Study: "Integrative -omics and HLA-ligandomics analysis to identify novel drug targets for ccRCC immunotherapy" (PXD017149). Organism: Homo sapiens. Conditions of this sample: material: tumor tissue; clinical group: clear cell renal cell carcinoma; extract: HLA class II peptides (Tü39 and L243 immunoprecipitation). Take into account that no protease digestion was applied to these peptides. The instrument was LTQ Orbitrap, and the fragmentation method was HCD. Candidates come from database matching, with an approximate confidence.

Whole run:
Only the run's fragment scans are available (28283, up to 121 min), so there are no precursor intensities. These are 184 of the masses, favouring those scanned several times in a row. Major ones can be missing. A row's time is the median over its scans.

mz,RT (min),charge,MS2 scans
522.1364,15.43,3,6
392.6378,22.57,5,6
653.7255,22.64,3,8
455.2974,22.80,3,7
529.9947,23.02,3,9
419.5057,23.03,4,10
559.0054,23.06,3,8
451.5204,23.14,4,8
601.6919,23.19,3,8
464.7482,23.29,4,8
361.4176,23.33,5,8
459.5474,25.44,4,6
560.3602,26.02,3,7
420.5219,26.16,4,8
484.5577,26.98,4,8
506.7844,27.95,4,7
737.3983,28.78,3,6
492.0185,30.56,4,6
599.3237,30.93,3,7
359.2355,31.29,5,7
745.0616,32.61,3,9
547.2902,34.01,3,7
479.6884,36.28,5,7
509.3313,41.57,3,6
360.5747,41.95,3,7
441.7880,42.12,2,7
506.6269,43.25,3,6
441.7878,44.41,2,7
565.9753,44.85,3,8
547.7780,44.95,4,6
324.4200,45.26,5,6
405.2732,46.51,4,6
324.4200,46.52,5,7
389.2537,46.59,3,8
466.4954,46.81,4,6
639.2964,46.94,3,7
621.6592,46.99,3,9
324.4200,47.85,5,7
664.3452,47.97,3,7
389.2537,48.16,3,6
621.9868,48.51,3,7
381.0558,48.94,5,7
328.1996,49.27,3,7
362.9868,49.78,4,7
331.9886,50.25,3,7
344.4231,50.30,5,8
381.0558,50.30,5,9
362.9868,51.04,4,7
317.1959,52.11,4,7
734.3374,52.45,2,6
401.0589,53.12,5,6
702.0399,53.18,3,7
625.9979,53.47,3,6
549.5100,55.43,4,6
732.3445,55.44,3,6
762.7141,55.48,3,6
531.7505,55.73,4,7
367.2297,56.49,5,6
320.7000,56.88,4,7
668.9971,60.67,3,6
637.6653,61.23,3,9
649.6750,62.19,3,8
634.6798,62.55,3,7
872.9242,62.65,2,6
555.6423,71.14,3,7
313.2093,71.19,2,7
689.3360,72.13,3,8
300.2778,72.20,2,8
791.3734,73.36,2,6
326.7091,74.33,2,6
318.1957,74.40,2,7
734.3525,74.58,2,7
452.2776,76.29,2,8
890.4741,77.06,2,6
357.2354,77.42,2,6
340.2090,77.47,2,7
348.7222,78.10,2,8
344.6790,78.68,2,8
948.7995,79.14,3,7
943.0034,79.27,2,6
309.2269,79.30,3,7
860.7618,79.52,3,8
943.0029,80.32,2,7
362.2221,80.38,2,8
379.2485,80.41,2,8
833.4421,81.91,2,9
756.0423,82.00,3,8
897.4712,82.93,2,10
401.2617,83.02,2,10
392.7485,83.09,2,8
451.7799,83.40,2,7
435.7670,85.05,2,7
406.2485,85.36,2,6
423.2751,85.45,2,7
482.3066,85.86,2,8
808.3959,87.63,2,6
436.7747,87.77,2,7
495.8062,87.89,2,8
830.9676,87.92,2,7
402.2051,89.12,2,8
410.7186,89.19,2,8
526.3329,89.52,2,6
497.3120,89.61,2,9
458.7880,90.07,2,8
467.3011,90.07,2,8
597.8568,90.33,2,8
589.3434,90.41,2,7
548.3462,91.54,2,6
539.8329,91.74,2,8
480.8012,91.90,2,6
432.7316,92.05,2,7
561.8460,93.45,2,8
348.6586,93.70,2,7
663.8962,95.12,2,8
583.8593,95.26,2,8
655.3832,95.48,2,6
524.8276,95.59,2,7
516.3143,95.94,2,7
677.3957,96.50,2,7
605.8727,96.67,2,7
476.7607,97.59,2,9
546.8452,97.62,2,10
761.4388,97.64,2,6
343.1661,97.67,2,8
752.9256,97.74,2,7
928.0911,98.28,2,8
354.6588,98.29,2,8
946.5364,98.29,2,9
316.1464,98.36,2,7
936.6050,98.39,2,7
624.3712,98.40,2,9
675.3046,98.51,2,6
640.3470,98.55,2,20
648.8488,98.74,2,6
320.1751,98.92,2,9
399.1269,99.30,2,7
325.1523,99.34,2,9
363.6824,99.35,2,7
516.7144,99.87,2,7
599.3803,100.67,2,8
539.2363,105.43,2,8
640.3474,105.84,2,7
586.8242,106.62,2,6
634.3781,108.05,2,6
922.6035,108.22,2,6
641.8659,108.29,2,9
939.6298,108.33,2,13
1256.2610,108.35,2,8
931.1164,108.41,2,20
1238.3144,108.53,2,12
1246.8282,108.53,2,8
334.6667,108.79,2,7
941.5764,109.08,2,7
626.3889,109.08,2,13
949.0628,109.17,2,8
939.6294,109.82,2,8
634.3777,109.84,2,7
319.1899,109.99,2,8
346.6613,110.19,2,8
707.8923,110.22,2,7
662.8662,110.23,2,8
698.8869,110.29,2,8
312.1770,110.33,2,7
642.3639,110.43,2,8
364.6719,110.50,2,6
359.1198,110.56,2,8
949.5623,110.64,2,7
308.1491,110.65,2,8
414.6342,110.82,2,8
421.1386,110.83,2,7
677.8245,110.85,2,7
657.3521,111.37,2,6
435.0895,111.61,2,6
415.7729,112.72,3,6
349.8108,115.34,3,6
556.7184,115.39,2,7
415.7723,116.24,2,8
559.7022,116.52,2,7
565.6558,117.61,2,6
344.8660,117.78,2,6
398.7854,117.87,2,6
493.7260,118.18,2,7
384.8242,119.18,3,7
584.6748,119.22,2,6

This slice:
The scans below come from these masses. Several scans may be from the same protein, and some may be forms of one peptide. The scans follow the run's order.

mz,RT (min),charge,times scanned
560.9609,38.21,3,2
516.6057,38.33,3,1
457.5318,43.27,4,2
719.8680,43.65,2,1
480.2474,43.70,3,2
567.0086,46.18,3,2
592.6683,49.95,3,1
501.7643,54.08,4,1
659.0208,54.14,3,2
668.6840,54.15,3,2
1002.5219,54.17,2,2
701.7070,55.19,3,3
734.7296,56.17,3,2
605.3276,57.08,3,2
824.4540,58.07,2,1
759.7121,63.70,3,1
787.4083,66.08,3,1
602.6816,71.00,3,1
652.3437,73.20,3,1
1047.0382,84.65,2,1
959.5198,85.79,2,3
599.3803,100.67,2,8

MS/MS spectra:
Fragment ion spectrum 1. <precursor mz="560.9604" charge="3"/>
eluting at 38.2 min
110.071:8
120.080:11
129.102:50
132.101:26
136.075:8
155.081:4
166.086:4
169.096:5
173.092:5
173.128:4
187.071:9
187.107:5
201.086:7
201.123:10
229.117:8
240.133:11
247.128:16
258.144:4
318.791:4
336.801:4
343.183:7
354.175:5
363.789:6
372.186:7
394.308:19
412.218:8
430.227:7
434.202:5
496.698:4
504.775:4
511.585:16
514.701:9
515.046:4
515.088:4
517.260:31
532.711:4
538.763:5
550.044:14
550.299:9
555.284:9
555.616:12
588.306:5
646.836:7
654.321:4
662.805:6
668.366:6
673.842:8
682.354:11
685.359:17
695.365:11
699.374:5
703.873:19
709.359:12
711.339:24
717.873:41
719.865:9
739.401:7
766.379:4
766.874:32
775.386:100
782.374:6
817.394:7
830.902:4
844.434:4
Assignment: KNGRYSISRTEAADL, 0.90
From: CD44 antigen (CD44, P16070)
Interpreted peaks:
mz,ion
775.39,y7
717.87,b13²⁺
766.87,b14-NH3²⁺
132.10,y1
247.13,y2
555.62,prec-NH3³⁺ iso1
709.36,b13-NH3²⁺
682.35,b12²⁺
555.28,prec-NH3³⁺
719.87,y13²⁺
673.84,b12-NH3²⁺
136.08,Imm-Y
229.12,y2-H2O
646.84,b11²⁺
766.38,b14-H2O²⁺

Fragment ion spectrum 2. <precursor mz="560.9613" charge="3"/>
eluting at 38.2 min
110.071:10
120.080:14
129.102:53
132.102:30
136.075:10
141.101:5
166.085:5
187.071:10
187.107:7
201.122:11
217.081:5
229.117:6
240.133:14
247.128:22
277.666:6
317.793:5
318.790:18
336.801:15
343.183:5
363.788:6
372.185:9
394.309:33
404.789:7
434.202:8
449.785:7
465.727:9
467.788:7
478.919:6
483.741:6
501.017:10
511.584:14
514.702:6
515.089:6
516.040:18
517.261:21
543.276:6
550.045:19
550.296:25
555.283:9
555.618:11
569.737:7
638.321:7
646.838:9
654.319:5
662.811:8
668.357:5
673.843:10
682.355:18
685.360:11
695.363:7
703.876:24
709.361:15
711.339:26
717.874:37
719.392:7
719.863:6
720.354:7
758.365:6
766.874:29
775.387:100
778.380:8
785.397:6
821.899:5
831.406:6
Same precursor as scan 1 and at about the same time. Recurring here: scan 1's b11²⁺, b12²⁺, b13²⁺, y1, y2, y7 and y13²⁺.
Assignment: KNGRYSISRTEAADL, 0.90
From: CD44 antigen (CD44, P16070)
Interpreted peaks:
mz,ion
775.39,y7
717.87,b13²⁺
132.10,y1
766.87,b14-NH3²⁺
247.13,y2
682.36,b12²⁺
709.36,b13-NH3²⁺
555.62,prec-NH3³⁺ iso1
673.84,b12-NH3²⁺
136.08,Imm-Y
555.28,prec-NH3³⁺
646.84,b11²⁺
638.32,b11-NH3²⁺
719.86,y13²⁺
758.37,y7-NH3
229.12,y2-H2O

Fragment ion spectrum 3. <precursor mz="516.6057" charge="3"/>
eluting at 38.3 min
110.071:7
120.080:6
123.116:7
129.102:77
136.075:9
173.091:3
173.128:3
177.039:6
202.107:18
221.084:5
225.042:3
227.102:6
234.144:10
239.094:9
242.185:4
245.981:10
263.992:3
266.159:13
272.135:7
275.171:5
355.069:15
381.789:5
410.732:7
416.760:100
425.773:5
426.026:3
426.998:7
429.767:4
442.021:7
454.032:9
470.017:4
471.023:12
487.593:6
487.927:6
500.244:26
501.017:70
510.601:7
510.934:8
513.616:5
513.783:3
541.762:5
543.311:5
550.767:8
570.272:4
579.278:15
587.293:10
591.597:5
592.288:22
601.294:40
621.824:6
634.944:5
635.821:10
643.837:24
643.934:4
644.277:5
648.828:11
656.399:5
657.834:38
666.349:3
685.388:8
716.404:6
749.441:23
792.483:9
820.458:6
Assignment: RDRDLEVDTTLKS, 0.90
From: Collagen alpha-1(I) chain (COL1A1, P02452)
Interpreted peaks:
mz,ion
601.29,b10²⁺
657.83,b11²⁺
500.24,b8²⁺
592.29,b10-H2O²⁺
266.16,y5-H2O²⁺
648.83,b11-H2O²⁺
234.14,y2
550.77,b9²⁺
510.93,prec-H2O³⁺ iso1
272.14,b2
510.60,prec-H2O³⁺
541.76,b9-H2O²⁺

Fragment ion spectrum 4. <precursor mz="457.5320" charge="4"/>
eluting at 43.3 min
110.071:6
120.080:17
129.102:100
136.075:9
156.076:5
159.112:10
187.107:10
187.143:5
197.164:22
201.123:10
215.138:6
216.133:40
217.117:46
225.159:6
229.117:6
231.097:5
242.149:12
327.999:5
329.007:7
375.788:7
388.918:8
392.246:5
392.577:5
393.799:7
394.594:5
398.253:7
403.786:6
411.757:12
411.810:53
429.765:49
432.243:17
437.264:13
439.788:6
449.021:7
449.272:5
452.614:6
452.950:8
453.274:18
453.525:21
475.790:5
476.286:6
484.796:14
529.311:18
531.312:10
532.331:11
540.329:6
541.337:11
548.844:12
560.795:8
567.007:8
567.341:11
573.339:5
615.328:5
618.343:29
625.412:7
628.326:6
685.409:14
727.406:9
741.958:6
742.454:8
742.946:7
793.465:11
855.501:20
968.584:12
Assignment: KITELRVQKLSVSKPT, 0.99
From: V-set and immunoglobulin domain-containing protein 4 (VSIG4, Q9Y279)
Interpreted peaks:
mz,ion
217.12,y2
618.34,y6
453.53,prec-NH3⁴⁺ iso1
453.27,prec-NH3⁴⁺
529.31,y14³⁺
432.24,y4
484.80,b8²⁺
411.76,b7-H2O²⁺
548.84,b9²⁺
968.58,b8
793.47,y14²⁺
567.34,y15³⁺ iso1
531.31,y5
567.01,y15³⁺
452.95,y12³⁺ iso1
742.95,y13²⁺
540.33,b9-NH3²⁺
476.29,b8-NH3²⁺
225.16,b2-NH3
452.61,y12³⁺
475.79,b8-H2O²⁺

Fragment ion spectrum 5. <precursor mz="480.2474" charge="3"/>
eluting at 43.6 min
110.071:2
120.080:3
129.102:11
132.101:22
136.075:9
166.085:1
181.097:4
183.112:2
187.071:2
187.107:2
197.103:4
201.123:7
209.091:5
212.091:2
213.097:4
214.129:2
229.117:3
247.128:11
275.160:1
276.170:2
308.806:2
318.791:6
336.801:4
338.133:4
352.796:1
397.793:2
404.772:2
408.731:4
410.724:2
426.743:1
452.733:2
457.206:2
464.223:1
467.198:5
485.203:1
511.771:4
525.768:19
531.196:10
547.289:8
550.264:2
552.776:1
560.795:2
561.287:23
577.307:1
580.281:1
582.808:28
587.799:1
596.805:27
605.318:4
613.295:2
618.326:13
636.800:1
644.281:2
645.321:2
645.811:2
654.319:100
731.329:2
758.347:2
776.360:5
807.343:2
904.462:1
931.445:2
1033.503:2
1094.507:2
Against scan 1, this peptide measures about 242.14 Da lighter. Recurring here: scan 1's y1 and y2. Moved by the same mass, divided by the ion's charge: scan 1's b11²⁺ to 525.77 (b9²⁺ here), b12²⁺ to 561.29 (b10²⁺ here), b13²⁺ to 596.81 (b11²⁺ here).
Assignment: GRYSISRTEAADL, 0.99
From: CD44 antigen (CD44, P16070)
Interpreted peaks:
mz,ion
654.32,b12²⁺
596.81,b11²⁺
561.29,b10²⁺
132.10,y1
525.77,b9²⁺
247.13,y2
136.08,Imm-Y
201.12,internal SI
197.10,b2-NH3
229.12,y2-H2O
452.73,b8-NH3²⁺
183.11,internal SI-H2O
214.13,b2
645.81,b12-NH3²⁺
410.72,b7²⁺
1033.50,b9-NH3
187.07,internal AD
577.31,b5
552.78,b10-NH3²⁺
587.80,b11-H2O²⁺
464.22,b4
904.46,b8-NH3

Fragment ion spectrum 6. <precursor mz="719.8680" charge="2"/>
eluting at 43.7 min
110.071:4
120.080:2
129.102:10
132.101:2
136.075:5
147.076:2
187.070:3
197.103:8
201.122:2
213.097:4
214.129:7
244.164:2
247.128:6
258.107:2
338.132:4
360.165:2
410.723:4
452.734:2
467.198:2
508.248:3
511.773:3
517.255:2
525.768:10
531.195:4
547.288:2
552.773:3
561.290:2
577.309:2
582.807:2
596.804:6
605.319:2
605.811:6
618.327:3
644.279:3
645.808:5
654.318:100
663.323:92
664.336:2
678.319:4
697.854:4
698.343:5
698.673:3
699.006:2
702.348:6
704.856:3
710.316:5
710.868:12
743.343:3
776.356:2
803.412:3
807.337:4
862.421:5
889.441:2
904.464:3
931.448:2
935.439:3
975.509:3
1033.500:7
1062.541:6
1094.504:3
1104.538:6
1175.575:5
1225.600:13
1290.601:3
The same neutral mass as scan 5, at another charge and at about the same time. Recurring here: scan 5's b5, b7²⁺, b9²⁺, b10²⁺, b11²⁺, b12²⁺, y1 and y2.
Assignment: GRYSISRTEAADL, 0.99
From: CD44 antigen (CD44, P16070)
Interpreted peaks:
mz,ion
654.32,b12²⁺
1225.60,y11
525.77,b9²⁺
197.10,b2-NH3
214.13,b2
1033.50,b9-NH3
247.13,y2
1062.54,y10
596.80,b11²⁺
1104.54,b10-NH3
1175.58,b11-NH3
862.42,y8
645.81,b12-NH3²⁺
136.08,Imm-Y
410.72,b7²⁺
803.41,b7-NH3
1290.60,b12-NH3
552.77,b10-NH3²⁺
187.07,internal AD
975.51,y9
904.46,b8-NH3
132.10,y1
561.29,b10²⁺
577.31,b5
360.17,b3-NH3
258.11,internal AAD
517.26,b9-NH3²⁺
664.34,b6
201.12,internal SI
452.73,b8-NH3²⁺

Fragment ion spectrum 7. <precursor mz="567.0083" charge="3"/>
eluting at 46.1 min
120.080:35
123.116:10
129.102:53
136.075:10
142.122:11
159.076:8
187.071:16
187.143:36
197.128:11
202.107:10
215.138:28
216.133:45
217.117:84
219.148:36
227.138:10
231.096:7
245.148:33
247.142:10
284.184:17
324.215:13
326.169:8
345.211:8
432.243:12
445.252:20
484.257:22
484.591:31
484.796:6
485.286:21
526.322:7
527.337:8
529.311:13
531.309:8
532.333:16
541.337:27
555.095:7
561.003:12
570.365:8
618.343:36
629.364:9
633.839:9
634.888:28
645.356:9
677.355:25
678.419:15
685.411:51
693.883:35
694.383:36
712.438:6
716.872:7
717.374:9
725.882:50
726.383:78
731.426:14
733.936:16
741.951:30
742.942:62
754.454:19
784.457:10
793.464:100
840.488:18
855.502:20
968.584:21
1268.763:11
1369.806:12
Against scan 4, this peptide measures about 128.10 Da lighter. Shared peaks include that scan's y2, y4, y5, y6, y13²⁺, y14²⁺ and y14³⁺. Moved by the same mass, divided by the ion's charge: scan 4's b8 to 840.49 (b7 here), b9²⁺ to 484.80 (b8²⁺ here).
Assignment: ITELRVQKLSVSKPT, 0.99
From: V-set and immunoglobulin domain-containing protein 4 (VSIG4, Q9Y279)
Interpreted peaks:
mz,ion
793.46,y14²⁺
217.12,y2
742.94,y13²⁺
216.13,internal SK
618.34,y6
187.14,a2
741.95,b13²⁺
215.14,b2
541.34,b9²⁺
485.29,y9-H2O²⁺
968.58,b8
840.49,b7
733.94,y13-H2O²⁺
532.33,b9-H2O²⁺
678.42,y12²⁺
731.43,y7
529.31,y14³⁺
432.24,y4
561.00,prec-H2O³⁺
197.13,b2-H2O
784.46,y14-H2O²⁺
345.21,y3
531.31,y5
326.17,b3-H2O
231.10,internal TE
484.80,b8²⁺
712.44,b6

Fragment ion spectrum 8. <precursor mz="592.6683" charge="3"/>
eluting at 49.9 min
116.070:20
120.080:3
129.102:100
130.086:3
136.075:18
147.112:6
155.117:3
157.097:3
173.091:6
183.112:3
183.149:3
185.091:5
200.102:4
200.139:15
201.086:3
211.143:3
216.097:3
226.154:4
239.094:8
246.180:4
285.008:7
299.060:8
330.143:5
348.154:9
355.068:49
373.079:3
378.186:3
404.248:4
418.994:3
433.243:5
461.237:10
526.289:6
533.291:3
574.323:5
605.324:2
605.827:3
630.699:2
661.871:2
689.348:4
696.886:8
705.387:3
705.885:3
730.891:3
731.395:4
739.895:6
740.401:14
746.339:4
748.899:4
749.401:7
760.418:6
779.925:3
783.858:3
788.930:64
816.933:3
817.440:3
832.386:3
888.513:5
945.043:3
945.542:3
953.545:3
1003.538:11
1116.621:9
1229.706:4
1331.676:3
Assignment: AKPSYLIDKNLESAVK, 0.99
From: Nck-associated protein 1 (NCKAP1, Q9Y2A7)
Interpreted peaks:
mz,ion
129.10,y1-H2O
788.93,y14²⁺
136.08,Imm-Y
200.14,b2
740.40,y13²⁺
1003.54,y9
461.24,internal PSYL
348.15,internal PSY
1116.62,y10
696.89,y12²⁺
526.29,y14³⁺
147.11,y1
760.42,y7
888.51,y8
574.32,internal PSYLI
330.14,internal PSY-H2O
689.35,internal PSYLID
404.25,y4
1229.71,y11
246.18,y2
731.40,y13-H2O²⁺
779.93,y14-H2O²⁺
183.11,b2-NH3
130.09,y1-NH3
533.29,y5

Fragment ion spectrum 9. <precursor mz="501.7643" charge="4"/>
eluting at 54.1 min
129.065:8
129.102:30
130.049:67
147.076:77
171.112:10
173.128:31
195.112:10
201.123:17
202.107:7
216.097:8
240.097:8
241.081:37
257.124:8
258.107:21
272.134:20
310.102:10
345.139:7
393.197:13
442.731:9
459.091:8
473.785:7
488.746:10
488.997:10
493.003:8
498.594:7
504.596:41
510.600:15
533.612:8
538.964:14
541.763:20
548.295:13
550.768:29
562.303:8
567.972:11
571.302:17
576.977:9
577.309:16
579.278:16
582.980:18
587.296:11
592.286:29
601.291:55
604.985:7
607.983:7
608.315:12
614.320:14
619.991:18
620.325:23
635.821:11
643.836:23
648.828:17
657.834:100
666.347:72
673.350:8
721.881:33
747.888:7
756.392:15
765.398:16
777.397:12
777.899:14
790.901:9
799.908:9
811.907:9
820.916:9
Relative to scan 3, the neutral mass is about 456.23 Da heavier. Recurring here: scan 3's b2, b9²⁺, b10²⁺ and b11²⁺.
Assignment: RDRDLEVDTTLKSLSQQ, 0.99
From: Collagen alpha-1(I) chain (COL1A1, P02452)
Interpreted peaks:
mz,ion
657.83,b11²⁺
147.08,y1
130.05,y1-NH3
601.29,b10²⁺
721.88,b12²⁺
173.13,internal SL-CO
550.77,b9²⁺
592.29,b10-H2O²⁺
620.33,b16³⁺ iso1
258.11,y2-NH3
541.76,b9-H2O²⁺
272.13,b2
619.99,b16³⁺
648.83,b11-H2O²⁺
201.12,internal SL
765.40,b13²⁺
577.31,b15³⁺
756.39,b13-H2O²⁺
510.60,b13³⁺
393.20,b6²⁺
548.30,b14³⁺
442.73,b7²⁺
673.35,y6-NH3
257.12,y2-H2O
129.07,y1-H2O
216.10,internal SQ
345.14,y3-NH3

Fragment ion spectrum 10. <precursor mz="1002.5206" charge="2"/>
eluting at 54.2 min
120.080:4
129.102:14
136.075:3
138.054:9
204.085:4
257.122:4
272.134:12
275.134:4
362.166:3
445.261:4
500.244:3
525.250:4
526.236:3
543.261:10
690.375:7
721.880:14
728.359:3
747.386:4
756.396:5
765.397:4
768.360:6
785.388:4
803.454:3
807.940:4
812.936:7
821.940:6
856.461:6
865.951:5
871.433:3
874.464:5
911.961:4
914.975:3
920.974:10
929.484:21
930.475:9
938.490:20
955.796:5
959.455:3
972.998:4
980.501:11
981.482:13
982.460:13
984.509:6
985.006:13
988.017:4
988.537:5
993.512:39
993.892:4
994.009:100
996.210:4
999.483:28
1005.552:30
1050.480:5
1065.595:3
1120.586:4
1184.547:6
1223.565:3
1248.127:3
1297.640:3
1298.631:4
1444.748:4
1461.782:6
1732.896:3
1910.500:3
Same neutral mass as scan 9, at another charge and at about the same time. Shared peaks include scan 9's b2, b12²⁺ and b13²⁺.
Assignment: RDRDLEVDTTLKSLSQQ, 0.99
From: Collagen alpha-1(I) chain (COL1A1, P02452)
Interpreted peaks:
mz,ion
994.01,prec-NH3²⁺
993.51,prec-H2O²⁺
1005.55,y9
999.48,b8
929.48,b16²⁺
721.88,b12²⁺
982.46,b8-NH3
272.13,b2
543.26,b4
920.97,b16-NH3²⁺
690.38,y6
812.94,b14-H2O²⁺
1184.55,b10-NH3
821.94,b14²⁺
768.36,b6-NH3
1461.78,y13
756.40,b13-H2O²⁺
785.39,b6
257.12,y2-H2O
1120.59,y10
275.13,y2
525.25,b4-H2O
765.40,b13²⁺
1444.75,y13-NH3
362.17,y3
1732.90,y15
500.24,b8²⁺
803.45,y7
1297.64,b11-NH3
526.24,b4-NH3

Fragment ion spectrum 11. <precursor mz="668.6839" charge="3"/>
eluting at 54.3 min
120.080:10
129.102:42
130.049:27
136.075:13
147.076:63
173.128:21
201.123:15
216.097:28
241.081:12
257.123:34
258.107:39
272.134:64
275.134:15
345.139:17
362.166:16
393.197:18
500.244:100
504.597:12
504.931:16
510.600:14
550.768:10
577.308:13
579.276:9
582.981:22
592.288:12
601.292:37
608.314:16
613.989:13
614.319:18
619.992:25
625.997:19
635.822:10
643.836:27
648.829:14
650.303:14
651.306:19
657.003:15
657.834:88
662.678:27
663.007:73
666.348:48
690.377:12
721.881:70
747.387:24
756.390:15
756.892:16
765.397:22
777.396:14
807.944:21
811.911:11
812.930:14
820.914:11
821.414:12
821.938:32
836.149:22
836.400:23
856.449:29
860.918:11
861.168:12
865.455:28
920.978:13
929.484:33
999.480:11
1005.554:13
The same neutral mass as scan 9, at another charge and at about the same time. Shared peaks include that scan's b2, b6²⁺, b9²⁺, b10²⁺, b11²⁺, b12²⁺, b13²⁺ and y1.
Assignment: RDRDLEVDTTLKSLSQQ, 0.99
From: Collagen alpha-1(I) chain (COL1A1, P02452)
Interpreted peaks:
mz,ion
500.24,b8²⁺
657.83,b11²⁺
663.01,prec-NH3³⁺
721.88,b12²⁺
272.13,b2
147.08,y1
258.11,y2-NH3
601.29,b10²⁺
257.12,y2-H2O
929.48,b16²⁺
821.94,b14²⁺
856.45,b15-H2O²⁺
216.10,internal SQ
865.46,b15²⁺
130.05,y1-NH3
662.68,prec-H2O³⁺
765.40,b13²⁺
173.13,internal SL-CO
393.20,b6²⁺
345.14,y3-NH3
756.89,b13-H2O²⁺ iso1
362.17,y3
275.13,y2
201.12,internal SL
756.39,b13-H2O²⁺
812.93,b14-H2O²⁺
648.83,b11-H2O²⁺
920.98,b16-NH3²⁺
1005.55,y9
592.29,b10-H2O²⁺
690.38,y6
999.48,b8
550.77,b9²⁺

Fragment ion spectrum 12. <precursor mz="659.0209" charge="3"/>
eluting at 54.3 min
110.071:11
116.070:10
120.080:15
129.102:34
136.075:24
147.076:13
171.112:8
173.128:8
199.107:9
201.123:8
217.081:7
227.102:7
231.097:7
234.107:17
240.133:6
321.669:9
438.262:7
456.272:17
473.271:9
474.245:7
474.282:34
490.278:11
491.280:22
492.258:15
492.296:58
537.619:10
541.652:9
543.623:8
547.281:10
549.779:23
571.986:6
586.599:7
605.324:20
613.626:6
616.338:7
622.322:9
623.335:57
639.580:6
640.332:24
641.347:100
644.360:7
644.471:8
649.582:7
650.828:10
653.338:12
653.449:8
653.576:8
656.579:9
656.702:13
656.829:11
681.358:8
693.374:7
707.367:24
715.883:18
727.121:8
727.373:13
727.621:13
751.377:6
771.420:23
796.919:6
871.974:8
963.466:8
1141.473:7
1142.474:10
Assignment: VRDRDLEVDTTLKSLSQ, 0.99
From: Collagen alpha-1(I) chain (COL1A1, P02452)
Interpreted peaks:
mz,ion
707.37,b12²⁺
771.42,b13²⁺
549.78,b9²⁺
234.11,y2
120.08,b2-NH3²⁺
147.08,y1
653.34,prec-NH3³⁺
650.83,b11²⁺
321.67,b5²⁺
217.08,y2-NH3

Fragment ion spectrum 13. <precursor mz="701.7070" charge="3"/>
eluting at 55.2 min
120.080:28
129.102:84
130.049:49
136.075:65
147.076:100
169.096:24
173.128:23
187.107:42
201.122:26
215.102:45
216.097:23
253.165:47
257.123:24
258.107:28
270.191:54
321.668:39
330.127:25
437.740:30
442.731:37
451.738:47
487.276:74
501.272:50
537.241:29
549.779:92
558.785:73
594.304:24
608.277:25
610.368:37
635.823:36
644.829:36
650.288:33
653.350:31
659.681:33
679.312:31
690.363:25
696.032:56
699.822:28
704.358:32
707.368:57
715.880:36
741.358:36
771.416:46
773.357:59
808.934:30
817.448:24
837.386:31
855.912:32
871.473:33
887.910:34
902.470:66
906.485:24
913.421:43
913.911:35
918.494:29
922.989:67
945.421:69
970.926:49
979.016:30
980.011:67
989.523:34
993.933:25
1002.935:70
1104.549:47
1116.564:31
Relative to scan 11, this peptide measures about 99.07 Da heavier. Shared peaks include that scan's y1. Moved by the same mass, divided by the ion's charge: that scan's b6²⁺ to 442.73 (b7²⁺ here), b8²⁺ to 549.78 (b9²⁺ here), b11²⁺ to 707.37 (b12²⁺ here), b12²⁺ to 771.42 (b13²⁺ here), b14²⁺ to 871.47 (b15²⁺ here).
Assignment: VRDRDLEVDTTLKSLSQQ, 0.90
From: Collagen alpha-1(I) chain (COL1A1, P02452)
Interpreted peaks:
mz,ion
147.08,y1
549.78,b9²⁺
707.37,b12²⁺
696.03,prec-NH3³⁺
130.05,y1-NH3
771.42,b13²⁺
321.67,b5²⁺
442.73,b7²⁺
871.47,b15²⁺
979.02,b17²⁺
120.08,b2-NH3²⁺
258.11,y2-NH3
257.12,y2-H2O

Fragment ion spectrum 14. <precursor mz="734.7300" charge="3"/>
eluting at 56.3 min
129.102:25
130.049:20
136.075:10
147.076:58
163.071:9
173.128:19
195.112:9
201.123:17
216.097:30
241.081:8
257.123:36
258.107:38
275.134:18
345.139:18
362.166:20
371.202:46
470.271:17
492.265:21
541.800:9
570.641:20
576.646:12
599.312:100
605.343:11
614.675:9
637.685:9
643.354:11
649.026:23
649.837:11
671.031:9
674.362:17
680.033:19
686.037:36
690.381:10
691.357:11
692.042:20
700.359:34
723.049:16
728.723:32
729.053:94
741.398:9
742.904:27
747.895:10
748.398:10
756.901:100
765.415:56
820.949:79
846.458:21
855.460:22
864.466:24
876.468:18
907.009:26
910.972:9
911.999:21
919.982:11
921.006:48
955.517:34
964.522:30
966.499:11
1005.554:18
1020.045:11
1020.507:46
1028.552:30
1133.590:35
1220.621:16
Compared with scan 13, this peptide measures about 99.07 Da heavier. Recurring here: scan 13's y1. Moved by the same mass, divided by the ion's charge: that scan's b5²⁺ to 371.20 (b6²⁺ here), b7²⁺ to 492.27 (b8²⁺ here), b9²⁺ to 599.31 (b10²⁺ here), b12²⁺ to 756.90 (b13²⁺ here), b13²⁺ to 820.95 (b14²⁺ here).
Assignment: VVRDRDLEVDTTLKSLSQQ, 0.99
From: Collagen alpha-1(I) chain (COL1A1, P02452)
Interpreted peaks:
mz,ion
599.31,b10²⁺
756.90,b13²⁺
729.05,prec-NH3³⁺
820.95,b14²⁺
147.08,y1
921.01,b16²⁺
371.20,b6²⁺
258.11,y2-NH3
257.12,y2-H2O
700.36,b12²⁺
955.52,b17-H2O²⁺
728.72,prec-H2O³⁺
1028.55,b18²⁺
964.52,b17²⁺
216.10,internal SQ
864.47,b15²⁺
855.46,b15-H2O²⁺
492.27,b8²⁺
912.00,b16-H2O²⁺
130.05,y1-NH3
362.17,y3
173.13,internal SL-CO
345.14,y3-NH3
1005.55,y9
275.13,y2
201.12,internal SL
470.27,b4
691.36,b12-H2O²⁺
966.50,b8-NH3
649.84,b11²⁺
1020.05,b18-NH3²⁺
690.38,y6
748.40,b13-H2O²⁺ iso1
747.90,b13-H2O²⁺
741.40,b6
541.80,b9²⁺

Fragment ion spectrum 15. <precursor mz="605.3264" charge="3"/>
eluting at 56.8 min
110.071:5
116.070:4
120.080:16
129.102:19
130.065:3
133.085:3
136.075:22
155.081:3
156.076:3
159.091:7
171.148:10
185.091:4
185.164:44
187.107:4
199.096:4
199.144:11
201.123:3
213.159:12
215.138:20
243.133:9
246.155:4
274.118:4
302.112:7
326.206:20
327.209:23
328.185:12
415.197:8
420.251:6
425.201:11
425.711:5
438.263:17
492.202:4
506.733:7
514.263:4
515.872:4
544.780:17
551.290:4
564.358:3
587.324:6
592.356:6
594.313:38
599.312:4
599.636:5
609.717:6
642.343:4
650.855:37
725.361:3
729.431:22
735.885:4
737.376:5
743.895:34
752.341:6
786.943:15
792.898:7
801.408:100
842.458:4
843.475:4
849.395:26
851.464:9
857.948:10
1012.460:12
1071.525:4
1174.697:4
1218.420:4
Assignment: VIDWLVSNQSVRNRQ, 0.90
From: Pleckstrin (PLEK, P08567)
Interpreted peaks:
mz,ion
801.41,y13²⁺
185.16,a2
594.31,y10²⁺
650.86,y11²⁺
743.90,y12²⁺
544.78,y9²⁺
328.19,b3
213.16,b2
857.95,y14²⁺
415.20,internal IDW
159.09,Imm-W
302.11,internal DW
792.90,y13-NH3²⁺
274.12,internal DW-CO
1071.53,y9-NH3
642.34,y11-NH3²⁺
514.26,b4
187.11,internal VS

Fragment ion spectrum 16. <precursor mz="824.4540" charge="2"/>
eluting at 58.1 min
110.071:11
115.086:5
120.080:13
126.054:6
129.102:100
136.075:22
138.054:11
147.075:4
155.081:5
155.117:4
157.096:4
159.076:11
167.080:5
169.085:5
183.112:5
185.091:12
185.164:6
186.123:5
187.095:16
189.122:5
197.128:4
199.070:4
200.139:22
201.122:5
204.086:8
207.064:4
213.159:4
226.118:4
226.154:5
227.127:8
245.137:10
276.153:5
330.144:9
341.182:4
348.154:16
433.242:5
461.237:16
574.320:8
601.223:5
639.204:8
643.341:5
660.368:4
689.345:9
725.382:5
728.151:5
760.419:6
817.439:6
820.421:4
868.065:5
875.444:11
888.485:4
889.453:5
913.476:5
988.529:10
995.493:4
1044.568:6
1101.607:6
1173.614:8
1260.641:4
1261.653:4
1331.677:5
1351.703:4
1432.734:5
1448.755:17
Against scan 8, this peptide measures about 128.09 Da lighter. The peaks in common include scan 8's b2. Moved by the same mass: that scan's y4 to 276.15 (y3 here), y8 to 760.42 (y7 here), y9 to 875.44 (y8 here), y10 to 988.53 (y9 here), y11 to 1101.61 (y10 here).
Assignment: AKPSYLIDKNLESAV, 0.99
From: Nck-associated protein 1 (NCKAP1, Q9Y2A7)
Interpreted peaks:
mz,ion
200.14,b2
136.08,Imm-Y
1448.76,y13
461.24,internal PSYL
348.15,internal PSY
875.44,y8
988.53,y9
330.14,internal PSY-H2O
689.35,internal PSYLID
574.32,internal PSYLI
760.42,y7
1101.61,y10
183.11,b2-NH3
643.34,b6-NH3
189.12,y2
276.15,y3
1351.70,y12
888.49,b8
660.37,b6

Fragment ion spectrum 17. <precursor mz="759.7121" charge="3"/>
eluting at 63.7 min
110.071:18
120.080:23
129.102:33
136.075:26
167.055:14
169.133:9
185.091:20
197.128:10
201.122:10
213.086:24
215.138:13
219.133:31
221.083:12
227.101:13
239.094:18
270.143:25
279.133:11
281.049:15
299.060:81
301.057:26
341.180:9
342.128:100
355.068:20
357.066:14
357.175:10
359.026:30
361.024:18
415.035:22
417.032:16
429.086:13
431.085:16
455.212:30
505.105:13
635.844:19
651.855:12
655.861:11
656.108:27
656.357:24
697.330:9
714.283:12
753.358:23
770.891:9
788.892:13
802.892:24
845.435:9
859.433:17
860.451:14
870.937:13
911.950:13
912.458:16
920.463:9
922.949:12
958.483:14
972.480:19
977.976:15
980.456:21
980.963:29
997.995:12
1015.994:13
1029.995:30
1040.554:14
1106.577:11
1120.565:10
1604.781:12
Assignment: DPELPDKNM(+15.99)FTINRNTGVIS, 0.90
From: Cadherin-1 (CDH1, P12830)
Interpreted peaks:
mz,ion
342.13,b3
219.13,y2
455.21,b4
1030.00,b18²⁺
980.96,b17²⁺ iso1
213.09,b2
120.08,Imm-F
980.46,b17²⁺
185.09,a2
912.46,y16²⁺ iso1
860.45,y8
911.95,y16²⁺
201.12,y2-H2O
341.18,internal PDK

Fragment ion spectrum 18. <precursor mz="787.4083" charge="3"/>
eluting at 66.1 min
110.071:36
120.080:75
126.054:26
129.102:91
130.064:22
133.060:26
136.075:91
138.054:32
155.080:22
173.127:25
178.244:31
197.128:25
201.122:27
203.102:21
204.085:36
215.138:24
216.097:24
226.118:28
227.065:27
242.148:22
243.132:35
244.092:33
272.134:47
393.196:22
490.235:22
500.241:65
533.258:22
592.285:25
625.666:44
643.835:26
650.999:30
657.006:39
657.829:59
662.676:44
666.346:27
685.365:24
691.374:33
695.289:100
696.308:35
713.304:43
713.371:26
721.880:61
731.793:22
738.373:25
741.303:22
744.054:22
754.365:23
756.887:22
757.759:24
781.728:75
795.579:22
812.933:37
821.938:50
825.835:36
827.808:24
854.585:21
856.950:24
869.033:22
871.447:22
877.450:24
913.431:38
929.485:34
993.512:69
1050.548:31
Compared with scan 11, the neutral mass is about 356.17 Da heavier. Recurring here: that scan's b2, b6²⁺, b8²⁺, b11²⁺, b12²⁺, b14²⁺ and b16²⁺.
Assignment: RDRDLEVDTTLKSLSQQIEN, 0.90
From: Collagen alpha-1(I) chain (COL1A1, P02452)
Interpreted peaks:
mz,ion
781.73,prec-NH3³⁺
993.51,b17²⁺
500.24,b8²⁺
721.88,b12²⁺
657.83,b11²⁺
821.94,b14²⁺
272.13,b2
812.93,b14-H2O²⁺
929.49,b16²⁺
244.09,y2-H2O
713.37,b12-NH3²⁺
133.06,y1
592.29,b10-H2O²⁺
856.95,b15-NH3²⁺
756.89,b13-NH3²⁺
393.20,b6²⁺

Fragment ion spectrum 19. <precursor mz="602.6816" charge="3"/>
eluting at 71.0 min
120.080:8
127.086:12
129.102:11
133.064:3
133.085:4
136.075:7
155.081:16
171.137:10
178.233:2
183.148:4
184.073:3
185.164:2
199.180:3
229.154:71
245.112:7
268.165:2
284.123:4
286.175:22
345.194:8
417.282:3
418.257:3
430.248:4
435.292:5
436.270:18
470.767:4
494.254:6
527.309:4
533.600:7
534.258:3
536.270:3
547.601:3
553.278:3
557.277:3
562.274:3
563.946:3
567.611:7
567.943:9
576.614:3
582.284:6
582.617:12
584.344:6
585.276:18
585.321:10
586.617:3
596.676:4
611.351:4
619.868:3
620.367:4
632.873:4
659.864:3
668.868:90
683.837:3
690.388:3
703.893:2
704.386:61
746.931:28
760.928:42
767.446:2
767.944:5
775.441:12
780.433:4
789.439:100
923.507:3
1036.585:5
Assignment: LSRNRLAELPADALGPL, 0.90
From: Insulin-like growth factor-binding protein complex acid labile subunit (IGFALS, P35858)
Interpreted peaks:
mz,ion
789.44,b15²⁺
668.87,b12²⁺
229.15,y2
704.39,b13²⁺
760.93,b14²⁺
286.18,y3
155.08,internal GP
127.09,internal GP-CO
585.32,y6
1036.59,b9-NH3
470.77,b8²⁺
596.68,prec-H2O³⁺
527.31,b9²⁺
780.43,b15-H2O²⁺
284.12,internal PAD
611.35,b11²⁺
659.86,b12-H2O²⁺
923.51,b8-NH3
268.17,y3-H2O

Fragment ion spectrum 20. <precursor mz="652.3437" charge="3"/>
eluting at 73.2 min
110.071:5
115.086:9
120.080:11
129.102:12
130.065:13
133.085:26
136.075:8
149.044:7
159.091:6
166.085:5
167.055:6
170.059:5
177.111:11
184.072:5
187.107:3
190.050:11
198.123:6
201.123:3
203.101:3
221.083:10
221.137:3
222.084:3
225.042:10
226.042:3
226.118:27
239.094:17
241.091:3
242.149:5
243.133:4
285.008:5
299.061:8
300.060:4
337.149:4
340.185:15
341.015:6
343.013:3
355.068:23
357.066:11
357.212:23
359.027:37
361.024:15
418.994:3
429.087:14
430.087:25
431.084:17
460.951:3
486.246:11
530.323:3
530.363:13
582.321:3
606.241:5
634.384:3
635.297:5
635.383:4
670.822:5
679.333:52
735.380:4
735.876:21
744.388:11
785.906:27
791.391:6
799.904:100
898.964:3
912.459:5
Assignment: APEFRRWEVADLQPQL, 0.90
From: Cytochrome b-c1 complex subunit 2, mitochondrial (UQCRC2, P22695)
Interpreted peaks:
mz,ion
799.90,b13²⁺
679.33,b11²⁺
357.21,y3
735.88,b12²⁺
340.19,y3-NH3
120.08,Imm-F
791.39,b13-NH3²⁺
159.09,Imm-W
670.82,b11-NH3²⁺
912.46,b15²⁺
242.15,y2-H2O
243.13,y2-NH3

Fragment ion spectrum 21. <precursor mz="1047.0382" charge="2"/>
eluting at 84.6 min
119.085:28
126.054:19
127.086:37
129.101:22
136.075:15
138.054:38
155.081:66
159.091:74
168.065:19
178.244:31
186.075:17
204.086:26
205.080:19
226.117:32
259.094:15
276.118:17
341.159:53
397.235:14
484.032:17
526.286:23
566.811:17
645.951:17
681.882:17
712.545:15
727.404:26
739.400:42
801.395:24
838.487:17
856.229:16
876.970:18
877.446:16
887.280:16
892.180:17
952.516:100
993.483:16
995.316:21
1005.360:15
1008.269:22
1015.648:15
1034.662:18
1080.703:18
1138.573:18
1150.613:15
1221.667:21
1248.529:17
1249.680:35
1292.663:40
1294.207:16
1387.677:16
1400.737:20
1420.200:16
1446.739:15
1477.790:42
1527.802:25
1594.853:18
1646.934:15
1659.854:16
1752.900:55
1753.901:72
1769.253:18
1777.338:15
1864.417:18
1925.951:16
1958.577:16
Assignment: GPWPQGATLRLDPTVLDAGE, 0.90
From: Chondroitin sulfate proteoglycan 4 (CSPG4, Q6UVK1)
Interpreted peaks:
mz,ion
159.09,Imm-W
1753.90,y17 iso1
155.08,b2
1752.90,y17
341.16,b3
1292.66,b12
127.09,a2
1527.80,y15
801.40,y8
526.29,internal PTVLD
205.08,y2
276.12,y3

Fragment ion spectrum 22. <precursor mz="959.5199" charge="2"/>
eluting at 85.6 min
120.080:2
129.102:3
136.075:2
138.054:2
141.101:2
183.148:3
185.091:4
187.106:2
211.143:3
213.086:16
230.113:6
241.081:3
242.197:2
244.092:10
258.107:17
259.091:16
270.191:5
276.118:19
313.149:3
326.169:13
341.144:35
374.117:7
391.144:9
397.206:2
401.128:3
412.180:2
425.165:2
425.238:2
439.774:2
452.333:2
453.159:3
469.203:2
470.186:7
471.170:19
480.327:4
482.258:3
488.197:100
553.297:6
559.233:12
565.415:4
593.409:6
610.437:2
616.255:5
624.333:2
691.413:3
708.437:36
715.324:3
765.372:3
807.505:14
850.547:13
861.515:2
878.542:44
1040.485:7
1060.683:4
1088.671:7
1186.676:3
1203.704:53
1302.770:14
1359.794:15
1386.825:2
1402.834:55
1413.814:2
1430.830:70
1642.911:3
Assignment: RLPIIDVAPLDVGAPDQE, 0.99
From: Collagen alpha-1(I) chain (COL1A1, P02452)
Interpreted peaks:
mz,ion
488.20,y4
1430.83,b14
1402.83,a14
1203.70,b11
878.54,b8
708.44,b6
341.14,internal PDQ
276.12,y2
471.17,y4-NH3
258.11,y2-H2O
259.09,y2-NH3
213.09,internal PD
1359.79,b13
807.51,b7
1302.77,b12
326.17,internal PLD
850.55,a8
559.23,y5
244.09,internal DQ
391.14,y3
470.19,y4-H2O
1088.67,b10
1040.49,y10
374.12,y3-NH3
593.41,b5
553.30,internal PLDVGA
616.26,y6
270.19,b2
1060.68,a10
185.09,internal PD-CO
480.33,b4
565.42,a5
715.32,y7
1642.91,b16
482.26,internal PLDVG
211.14,internal LP
691.41,b6-NH3
183.15,internal LP-CO
1186.68,b11-NH3
1413.81,b14-NH3
452.33,a4
861.52,b8-NH3
425.24,internal PLDV
397.21,internal APLD
242.20,a2
412.18,internal APDQ

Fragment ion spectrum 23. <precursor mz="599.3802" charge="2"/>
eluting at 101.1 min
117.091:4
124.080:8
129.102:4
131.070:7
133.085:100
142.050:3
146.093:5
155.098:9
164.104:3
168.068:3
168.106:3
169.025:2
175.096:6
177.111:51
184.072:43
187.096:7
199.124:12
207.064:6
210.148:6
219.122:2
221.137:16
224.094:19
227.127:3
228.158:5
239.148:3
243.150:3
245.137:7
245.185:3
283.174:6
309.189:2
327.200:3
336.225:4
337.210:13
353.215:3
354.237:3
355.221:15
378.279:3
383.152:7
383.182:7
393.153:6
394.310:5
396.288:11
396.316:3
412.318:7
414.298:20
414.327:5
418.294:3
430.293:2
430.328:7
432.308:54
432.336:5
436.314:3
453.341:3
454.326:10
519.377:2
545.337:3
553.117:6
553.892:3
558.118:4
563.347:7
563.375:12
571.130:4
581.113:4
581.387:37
Assignment: unidentified

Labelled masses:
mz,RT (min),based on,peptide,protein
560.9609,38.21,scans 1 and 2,KNGRYSISRTEAADL,CD44
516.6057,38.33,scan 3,RDRDLEVDTTLKS,COL1A1
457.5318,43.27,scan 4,KITELRVQKLSVSKPT,VSIG4
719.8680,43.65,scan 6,GRYSISRTEAADL,CD44
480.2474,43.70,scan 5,GRYSISRTEAADL,CD44
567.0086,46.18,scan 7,ITELRVQKLSVSKPT,VSIG4
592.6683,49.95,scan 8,AKPSYLIDKNLESAVK,NCKAP1
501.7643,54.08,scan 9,RDRDLEVDTTLKSLSQQ,COL1A1
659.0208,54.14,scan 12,VRDRDLEVDTTLKSLSQ,COL1A1
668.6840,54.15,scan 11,RDRDLEVDTTLKSLSQQ,COL1A1
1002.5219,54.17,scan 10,RDRDLEVDTTLKSLSQQ,COL1A1
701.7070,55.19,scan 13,VRDRDLEVDTTLKSLSQQ,COL1A1
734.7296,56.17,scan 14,VVRDRDLEVDTTLKSLSQQ,COL1A1
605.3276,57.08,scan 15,VIDWLVSNQSVRNRQ,PLEK
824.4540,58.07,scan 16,AKPSYLIDKNLESAV,NCKAP1
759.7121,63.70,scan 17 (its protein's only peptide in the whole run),DPELPDKNM(+15.99)FTINRNTGVIS,CDH1 (rests on one peptide)
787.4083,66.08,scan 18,RDRDLEVDTTLKSLSQQIEN,COL1A1
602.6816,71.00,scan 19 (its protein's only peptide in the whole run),LSRNRLAELPADALGPL,IGFALS (rests on one peptide)
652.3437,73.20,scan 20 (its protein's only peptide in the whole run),APEFRRWEVADLQPQL,UQCRC2 (rests on one peptide)
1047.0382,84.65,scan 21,GPWPQGATLRLDPTVLDAGE,CSPG4
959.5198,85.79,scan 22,RLPIIDVAPLDVGAPDQE,COL1A1
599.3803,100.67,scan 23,"probably a PEG-type polymer or detergent, one of a series with steps of C2H4O",-

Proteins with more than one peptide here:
- Scans 1, 2, 5 and 6: 2 peptides of CD44 antigen (CD44, P16070). These scans cover residues 38-52 of its 742 residues.
- Scans 3, 9, 10, 11, 12, 13, 14, 18 and 22: 7 peptides of Collagen alpha-1(I) chain (COL1A1, P02452). These scans cover residues 1223-1244 and 1436-1453 of its 1464 residues.
- Scans 4 and 7: 2 peptides of V-set and immunoglobulin domain-containing protein 4 (VSIG4, Q9Y279). These scans cover residues 129-144 of its 399 residues.
- Scans 8 and 16: 2 peptides of Nck-associated protein 1 (NCKAP1, Q9Y2A7). These scans cover residues 43-58 of its 1128 residues.